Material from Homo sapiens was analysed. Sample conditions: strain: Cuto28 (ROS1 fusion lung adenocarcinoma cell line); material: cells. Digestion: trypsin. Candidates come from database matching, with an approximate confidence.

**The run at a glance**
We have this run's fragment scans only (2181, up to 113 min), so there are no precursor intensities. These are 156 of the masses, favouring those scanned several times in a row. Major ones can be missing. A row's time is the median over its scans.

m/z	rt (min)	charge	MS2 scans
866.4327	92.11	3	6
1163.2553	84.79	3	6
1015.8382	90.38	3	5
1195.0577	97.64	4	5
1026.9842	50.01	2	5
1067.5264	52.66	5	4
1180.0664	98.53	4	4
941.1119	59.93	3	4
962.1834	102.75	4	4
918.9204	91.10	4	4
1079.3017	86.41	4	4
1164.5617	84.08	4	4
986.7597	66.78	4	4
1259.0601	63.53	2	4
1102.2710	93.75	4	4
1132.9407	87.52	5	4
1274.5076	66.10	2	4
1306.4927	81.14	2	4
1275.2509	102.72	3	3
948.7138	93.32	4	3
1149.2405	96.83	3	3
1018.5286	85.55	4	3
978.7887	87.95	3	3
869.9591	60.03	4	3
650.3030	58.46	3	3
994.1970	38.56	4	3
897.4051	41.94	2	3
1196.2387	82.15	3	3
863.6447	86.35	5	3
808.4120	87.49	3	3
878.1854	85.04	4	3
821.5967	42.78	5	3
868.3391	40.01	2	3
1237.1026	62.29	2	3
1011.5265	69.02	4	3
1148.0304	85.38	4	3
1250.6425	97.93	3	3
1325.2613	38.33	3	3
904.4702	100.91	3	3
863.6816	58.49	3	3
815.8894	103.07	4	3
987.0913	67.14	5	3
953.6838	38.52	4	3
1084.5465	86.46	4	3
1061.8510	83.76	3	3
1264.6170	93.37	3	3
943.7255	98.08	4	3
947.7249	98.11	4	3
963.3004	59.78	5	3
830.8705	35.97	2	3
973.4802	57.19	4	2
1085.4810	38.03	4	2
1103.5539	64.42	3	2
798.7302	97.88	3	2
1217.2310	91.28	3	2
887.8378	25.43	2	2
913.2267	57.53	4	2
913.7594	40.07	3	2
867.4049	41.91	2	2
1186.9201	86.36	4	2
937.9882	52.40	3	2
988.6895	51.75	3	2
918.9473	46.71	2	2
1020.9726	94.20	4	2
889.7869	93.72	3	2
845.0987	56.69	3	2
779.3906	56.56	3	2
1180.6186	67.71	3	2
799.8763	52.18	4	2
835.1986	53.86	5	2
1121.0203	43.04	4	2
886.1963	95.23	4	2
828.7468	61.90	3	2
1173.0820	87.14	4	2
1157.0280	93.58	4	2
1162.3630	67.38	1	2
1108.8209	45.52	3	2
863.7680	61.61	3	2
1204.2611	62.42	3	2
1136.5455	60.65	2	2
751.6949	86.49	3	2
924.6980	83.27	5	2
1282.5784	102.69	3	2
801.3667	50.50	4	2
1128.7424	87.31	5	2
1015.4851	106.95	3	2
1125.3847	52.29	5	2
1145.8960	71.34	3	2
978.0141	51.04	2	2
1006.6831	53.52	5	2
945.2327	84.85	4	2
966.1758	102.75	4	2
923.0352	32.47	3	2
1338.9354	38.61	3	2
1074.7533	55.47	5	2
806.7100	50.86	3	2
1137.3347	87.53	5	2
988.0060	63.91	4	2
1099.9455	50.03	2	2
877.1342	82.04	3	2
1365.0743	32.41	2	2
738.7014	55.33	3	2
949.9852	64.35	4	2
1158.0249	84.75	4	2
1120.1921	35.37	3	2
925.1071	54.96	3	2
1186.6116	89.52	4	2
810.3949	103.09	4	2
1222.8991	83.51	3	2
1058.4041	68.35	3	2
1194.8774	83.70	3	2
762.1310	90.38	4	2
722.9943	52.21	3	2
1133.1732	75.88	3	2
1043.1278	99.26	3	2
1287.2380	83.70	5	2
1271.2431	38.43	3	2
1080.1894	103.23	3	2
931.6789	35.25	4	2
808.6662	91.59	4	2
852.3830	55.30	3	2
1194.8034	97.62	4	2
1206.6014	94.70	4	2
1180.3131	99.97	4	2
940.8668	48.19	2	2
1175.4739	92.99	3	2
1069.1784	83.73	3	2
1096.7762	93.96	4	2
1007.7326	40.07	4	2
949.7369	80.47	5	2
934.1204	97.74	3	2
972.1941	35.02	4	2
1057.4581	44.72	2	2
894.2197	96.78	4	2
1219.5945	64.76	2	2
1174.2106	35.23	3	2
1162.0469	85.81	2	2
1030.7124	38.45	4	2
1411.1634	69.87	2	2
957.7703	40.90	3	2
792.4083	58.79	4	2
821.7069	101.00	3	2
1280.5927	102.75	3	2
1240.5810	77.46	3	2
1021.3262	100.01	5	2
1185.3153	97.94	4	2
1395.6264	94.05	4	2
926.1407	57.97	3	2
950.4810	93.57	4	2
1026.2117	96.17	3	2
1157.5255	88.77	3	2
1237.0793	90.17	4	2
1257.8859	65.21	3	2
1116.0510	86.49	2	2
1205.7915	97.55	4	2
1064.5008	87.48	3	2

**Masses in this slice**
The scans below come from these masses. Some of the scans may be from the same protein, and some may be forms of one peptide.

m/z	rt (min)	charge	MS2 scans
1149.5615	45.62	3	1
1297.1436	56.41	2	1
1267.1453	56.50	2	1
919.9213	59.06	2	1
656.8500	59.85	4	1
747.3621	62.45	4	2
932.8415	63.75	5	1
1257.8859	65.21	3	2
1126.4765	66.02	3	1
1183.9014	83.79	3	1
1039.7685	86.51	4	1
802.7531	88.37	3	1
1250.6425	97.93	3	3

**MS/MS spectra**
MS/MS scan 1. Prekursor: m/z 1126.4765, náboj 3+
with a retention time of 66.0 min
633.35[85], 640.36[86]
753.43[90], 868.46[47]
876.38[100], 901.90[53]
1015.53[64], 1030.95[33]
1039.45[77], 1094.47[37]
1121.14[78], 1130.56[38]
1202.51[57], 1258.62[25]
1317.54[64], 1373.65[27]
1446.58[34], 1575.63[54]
Identified fragments:
- y5+, 640.36
- y6+ +L, 753.43
- y7+ +D, 868.46
- y8+ +F, 1015.53
- y9+ +D, 1130.56
- y10+ +Q, 1258.62
- y11+ +D, 1373.65
- y16++, 901.90
- y18++ +EE, 1030.95
- b3+ +(tmtpro)-DNV, 633.35
- b4+ +Y(ph), 876.38
- b5+ +Y, 1039.45
- b6+ +Y, 1202.51
- b7+ +D, 1317.54
- b8+ +E, 1446.58
- b9+ +E, 1575.63
Rank 1: (tmtpro)-DNVY(ph)YYDEEGGGEEDQDFDLSQLHR
ID confidence: 0.98
Protein: Cadherin-1 (CDH1, P12830)

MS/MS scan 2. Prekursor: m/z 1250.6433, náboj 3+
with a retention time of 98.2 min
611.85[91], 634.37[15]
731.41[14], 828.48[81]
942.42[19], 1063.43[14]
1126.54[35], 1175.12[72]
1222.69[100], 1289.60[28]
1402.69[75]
Identified fragments:
- y6+, 634.37
- y7+ +P, 731.41
- y8+ +P, 828.48
- y12+, 1222.69
- y12++, 611.85
- b6+, 1063.43
- b8+ +LL, 1289.60
- b9+ +I, 1402.69
Rank 1: (tmtpro)-TPSDY(ph)DLLIPPLGEDAFDALPPSLPPPPPPAR
ID confidence: 0.55
Also possible: another sequence or form (0.45)
Protein: E3 ubiquitin-protein ligase CBL-B (CBLB, Q13191), if the peptide is right

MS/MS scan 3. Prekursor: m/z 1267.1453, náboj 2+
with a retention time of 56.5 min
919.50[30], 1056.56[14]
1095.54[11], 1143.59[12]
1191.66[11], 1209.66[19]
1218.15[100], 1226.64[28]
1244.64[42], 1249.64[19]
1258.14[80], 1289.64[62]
Identified fragments:
- y7+, 1095.54
- y9+ +PP, 1289.64
- b6+, 919.50
- b7+ +H, 1056.56
- b8+ +S, 1143.59
- b9+ +T, 1244.64
- b9-H2O+, 1226.64
- precursor-H3PO4++, 1218.15
- precursor-H2O++, 1258.14
Rank 1: (tmtpro)-LSLEGDHSTPPSAY(ph)GSVK(tmtpro)
ID confidence: 0.35
Also possible: (tmtpro)-LSLEGDHSTPPSAYGS(ph)VK(tmtpro) (0.30); (tmtpro)-LSLEGDHSTPPS(ph)AYGSVK(tmtpro) (0.25)
Protein: Annexin A2 (ANXA2, P07355) (or a close relative)

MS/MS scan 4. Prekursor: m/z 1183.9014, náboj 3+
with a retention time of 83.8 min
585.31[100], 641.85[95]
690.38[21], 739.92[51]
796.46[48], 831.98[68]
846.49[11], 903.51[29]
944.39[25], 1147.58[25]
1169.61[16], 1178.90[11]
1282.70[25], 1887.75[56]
Identified fragments:
- y15+, 1887.75
- y15++, 944.39
- b5+, 846.49
- b6+ +G, 903.51
- b8+ +HE, 1169.61
- b8++, 585.31
- b9+ +L, 1282.70
- b9++, 641.85
- b10++ +P, 690.38
- b11++ +V, 739.92
- b12++ +L, 796.46
- b13++ +A, 831.98
Rank 1: (tmtpro)-ELDALGHELPVLAPQWEGY(ph)DELQTDGNR
ID confidence: 0.90
Protein: BH3-interacting domain death agonist (BID, P55957)

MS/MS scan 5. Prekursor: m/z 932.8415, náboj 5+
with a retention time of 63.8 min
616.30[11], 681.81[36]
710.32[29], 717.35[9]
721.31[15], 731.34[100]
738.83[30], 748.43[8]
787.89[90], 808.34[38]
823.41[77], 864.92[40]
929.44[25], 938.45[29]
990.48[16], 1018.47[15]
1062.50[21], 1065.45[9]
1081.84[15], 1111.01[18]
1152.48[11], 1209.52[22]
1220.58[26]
Identified fragments:
- y9+, 1065.45
- y10+ +S, 1152.48
- y11+ +G, 1209.52
- y13++ +PL, 710.32
- y14++ +G, 738.83
- y20++, 1220.58
- b7++, 616.30
- b8++ +M, 681.81
- b9++ +V, 731.34
- b10++ +L, 787.89
- b11++ +A, 823.41
- b13++ +TE, 938.45
- b14++ +C(cam), 1018.47
- b16++ +GQ, 1111.01
- b12-H2O++, 864.92
- precursor-NH3^5, 929.44
Rank 1: (tmtpro)-NREGLNY(ph)MVLATEC(cam)GQGEEK(tmtpro)SEGPLGSQESESC(cam)GLR
ID confidence: 0.90
Protein: Proto-oncogene tyrosine-protein kinase ROS (ROS1, P08922)

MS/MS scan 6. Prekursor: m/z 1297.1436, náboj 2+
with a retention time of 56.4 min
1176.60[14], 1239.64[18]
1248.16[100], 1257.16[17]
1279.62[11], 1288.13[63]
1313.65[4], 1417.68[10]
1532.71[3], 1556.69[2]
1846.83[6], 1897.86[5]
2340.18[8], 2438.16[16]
Identified fragments:
- y9+, 1417.68
- y10+ +D, 1532.71
- y13+ +GQE, 1846.83
- b8+, 1176.60
- b9+ +H, 1313.65
- b10+ +Y(ph), 1556.69
- b13+ +NNL, 1897.86
- precursor-H3PO4++, 1248.16
- precursor-H2O++, 1288.13
Rank 1: (tmtpro)-SLLEGQEDHY(ph)NNLSASK(tmtpro)
ID confidence: 0.90
Protein: Keratin, type I cytoskeletal 19 (KRT19, P08727) (or a close relative)

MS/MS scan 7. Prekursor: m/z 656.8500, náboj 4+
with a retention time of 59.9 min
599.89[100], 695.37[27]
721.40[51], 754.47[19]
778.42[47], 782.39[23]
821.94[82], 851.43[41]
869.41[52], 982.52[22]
Identified fragments:
- y5++, 599.89
- y6++ +Y(ph), 721.40
- y7++ +N, 778.42
- y8++ +S, 821.94
- b4+, 695.37
- b5+ +S, 782.39
- b7+ +SL, 982.52
- b6-H2O+, 851.43
Rank 1: (tmtpro)-FEGGSSLSNY(ph)SDLK(tmtpro)K(tmtpro)
ID confidence: 0.90
Protein: FYVE, RhoGEF and PH domain-containing protein 4 (FGD4, Q96M96)

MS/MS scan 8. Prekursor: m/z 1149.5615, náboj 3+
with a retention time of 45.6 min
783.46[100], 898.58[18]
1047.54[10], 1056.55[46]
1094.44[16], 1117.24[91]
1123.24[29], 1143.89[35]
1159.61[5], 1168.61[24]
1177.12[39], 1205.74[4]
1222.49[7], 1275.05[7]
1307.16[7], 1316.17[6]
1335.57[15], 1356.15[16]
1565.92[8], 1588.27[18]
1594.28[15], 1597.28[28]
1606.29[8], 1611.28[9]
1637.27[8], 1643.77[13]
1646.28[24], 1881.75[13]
Identified fragments:
- y5+, 898.58
- y12+, 1565.92
- y12++, 783.46
- y17++, 1056.55
- y19++ +QL, 1177.12
- y21++ +Y(ph)D, 1356.15
- b6+, 1094.44
- b7+ +Q, 1222.49
- b8+ +L, 1335.57
- b13+, 1881.75
- b20++, 1275.05
- b23++ +PPK(tmtpro), 1588.27
- y8-NH3+, 1205.74
- y17-H2O++, 1047.54
- y19-NH3++, 1168.61
- precursor-NH3+++, 1143.89
Rank 1: (tmtpro)-TSQDY(ph)DQLPSC(cam)SDGSQAPARPPK(tmtpro)PR
ID confidence: 0.80
Also possible: (tmtpro)-T(ph)SQDYDQLPSC(cam)SDGSQAPARPPK(tmtpro)PR (0.05); another sequence or form (0.15)
Protein: E3 ubiquitin-protein ligase CBL-B (CBLB, Q13191)

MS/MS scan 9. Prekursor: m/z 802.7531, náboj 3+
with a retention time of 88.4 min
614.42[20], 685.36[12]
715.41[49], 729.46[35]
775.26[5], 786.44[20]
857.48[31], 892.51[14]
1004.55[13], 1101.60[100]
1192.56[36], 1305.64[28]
Identified fragments:
- y7+, 715.41
- y8+ +A, 786.44
- y9+ +A, 857.48
- y10+ +F, 1004.55
- y11+ +P, 1101.60
- b3+ +(tmtpro)-LPV, 614.42
- b5+ +DY, 892.51
- b7+ +Y(ph)G, 1192.56
- b8+ +I, 1305.64
- int PVDYY(ph)G, 775.26
Rank 1: (tmtpro)-LPVDYY(ph)GIPFAAPTALASR
ID confidence: 0.80
Also possible: (tmtpro)-LPVDY(ph)YGIPFAAPTALASR (0.15)
Protein: Ubiquitin-associated protein 2 (UBAP2, Q5T6F2)

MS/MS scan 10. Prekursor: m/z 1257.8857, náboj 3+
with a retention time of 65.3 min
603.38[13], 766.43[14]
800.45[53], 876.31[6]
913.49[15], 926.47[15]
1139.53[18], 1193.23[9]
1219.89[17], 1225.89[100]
Identified fragments:
- b3+ +(tmtpro)-QVA, 603.38
- b5+ +YC(cam), 926.47
- b9++, 800.45
- b11++ +PE, 913.49
- y9-H3PO4+, 876.31
Rank 1: (tmtpro)-QVAYC(cam)PSGK(tmtpro)PEGLNY(ph)AC(cam)LTHSGYGDGS(ph)D
ID confidence: 0.15
Also possible: (tmtpro)-QVAYC(cam)PSGK(tmtpro)PEGLNY(ph)AC(cam)LTHS(ph)GYGDGSD (0.15); (tmtpro)-QVAYC(cam)PSGK(tmtpro)PEGLNY(ph)AC(cam)LTHSGY(ph)GDGSD (0.15); another sequence or form (0.55)
Protein: Proto-oncogene tyrosine-protein kinase ROS (ROS1, P08922), if the peptide is right

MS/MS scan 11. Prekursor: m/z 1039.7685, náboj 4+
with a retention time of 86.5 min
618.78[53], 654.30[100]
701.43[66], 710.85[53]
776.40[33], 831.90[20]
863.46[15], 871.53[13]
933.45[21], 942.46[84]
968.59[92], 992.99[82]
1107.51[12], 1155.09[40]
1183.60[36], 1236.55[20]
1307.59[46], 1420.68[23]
Identified fragments:
- y5+, 871.53
- y6+ +P, 968.59
- y15++, 942.46
- y16++ +T, 992.99
- b5+, 863.46
- b7+ +ED, 1107.51
- b8+ +E, 1236.55
- b9+ +A, 1307.59
- b10+ +L, 1420.68
- y15-H2O++, 933.45
Rank 1: (tmtpro)-LDDQSEDEALELEGPLITPGSGSIY(ph)SSPGLYSK(tmtpro)
ID confidence: 0.85
Also possible: another sequence or form (0.15)
Protein: Fermitin family homolog 2 (FERMT2, Q96AC1)

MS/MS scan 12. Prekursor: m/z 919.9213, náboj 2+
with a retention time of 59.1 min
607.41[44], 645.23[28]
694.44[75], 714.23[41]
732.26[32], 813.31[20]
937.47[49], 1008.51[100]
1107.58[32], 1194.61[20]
Identified fragments:
- y3+ +GVK(tmtpro), 607.41
- y4+ +S, 694.44
- y5+ +Y(ph), 937.47
- y6+ +A, 1008.51
- y7+ +V, 1107.58
- y8+ +S, 1194.61
- b6+, 645.23
- b7+ +S, 732.26
- b8-H2O+, 813.31
Rank 1: (ac)-GDMANNSVAY(ph)SGVK(tmtpro)
ID confidence: 0.90
Protein: Plasma membrane calcium-transporting ATPase 1 (ATP2B1, P20020)

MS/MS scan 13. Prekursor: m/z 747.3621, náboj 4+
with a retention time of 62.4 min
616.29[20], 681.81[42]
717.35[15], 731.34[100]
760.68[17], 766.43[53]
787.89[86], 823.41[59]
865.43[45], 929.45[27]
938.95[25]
Compared with scan 5, the neutral mass is about 1673.75 Da lighter. Recurring here: that scan's b7++, b8++, b9++, b10++ and b11++.
Identified fragments:
- y4+, 766.43
- b7++, 616.29
- b8++ +M, 681.81
- b9++ +V, 731.34
- b10++ +L, 787.89
- b11++ +A, 823.41
- b13-H2O++, 929.45
Rank 1: (tmtpro)-NREGLNY(ph)MVLATEC(cam)GQGEEK(tmtpro)
ID confidence: 0.90
Protein: Proto-oncogene tyrosine-protein kinase ROS (ROS1, P08922)

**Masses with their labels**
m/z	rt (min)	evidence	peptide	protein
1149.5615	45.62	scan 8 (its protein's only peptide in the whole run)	(tmtpro)-TSQDY(ph)DQLPSC(cam)SDGSQAPARPPK(tmtpro)PR (site uncertain)	CBLB (rests on one peptide)
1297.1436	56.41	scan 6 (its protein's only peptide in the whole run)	(tmtpro)-SLLEGQEDHY(ph)NNLSASK(tmtpro)	KRT19 (or a close relative) (rests on one peptide)
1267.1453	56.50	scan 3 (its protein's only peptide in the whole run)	(tmtpro)-LSLEGDHSTPPSAY(ph)GSVK(tmtpro) (site uncertain)	ANXA2 (or a close relative) (rests on one peptide)
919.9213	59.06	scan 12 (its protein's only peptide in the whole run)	(ac)-GDMANNSVAY(ph)SGVK(tmtpro)	ATP2B1 (rests on one peptide)
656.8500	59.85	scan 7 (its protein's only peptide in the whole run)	(tmtpro)-FEGGSSLSNY(ph)SDLK(tmtpro)K(tmtpro)	FGD4 (rests on one peptide)
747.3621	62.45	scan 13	(tmtpro)-NREGLNY(ph)MVLATEC(cam)GQGEEK(tmtpro)	ROS1
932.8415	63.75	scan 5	(tmtpro)-NREGLNY(ph)MVLATEC(cam)GQGEEK(tmtpro)SEGPLGSQESESC(cam)GLR	ROS1
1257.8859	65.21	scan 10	(tmtpro)-QVAYC(cam)PSGK(tmtpro)PEGLNY(ph)AC(cam)LTHSGYGDGS(ph)D (only a guess)	ROS1, if the peptide is right
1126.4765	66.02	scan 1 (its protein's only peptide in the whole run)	(tmtpro)-DNVY(ph)YYDEEGGGEEDQDFDLSQLHR	CDH1 (rests on one peptide)
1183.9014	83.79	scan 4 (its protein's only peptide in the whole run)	(tmtpro)-ELDALGHELPVLAPQWEGY(ph)DELQTDGNR	BID (rests on one peptide)
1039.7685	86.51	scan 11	(tmtpro)-LDDQSEDEALELEGPLITPGSGSIY(ph)SSPGLYSK(tmtpro)	FERMT2
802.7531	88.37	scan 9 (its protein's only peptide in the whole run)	(tmtpro)-LPVDYY(ph)GIPFAAPTALASR (site uncertain)	UBAP2 (rests on one peptide)
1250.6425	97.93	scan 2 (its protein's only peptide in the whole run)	(tmtpro)-TPSDY(ph)DLLIPPLGEDAFDALPPSLPPPPPPAR (uncertain)	CBLB, if the peptide is right (rests on one peptide)

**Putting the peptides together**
- Scans 5 and 13: 2 peptides of Proto-oncogene tyrosine-protein kinase ROS (ROS1, P08922). These scans cover residues 2268-2303 of its 2347 residues. Scan 10 may belong here too.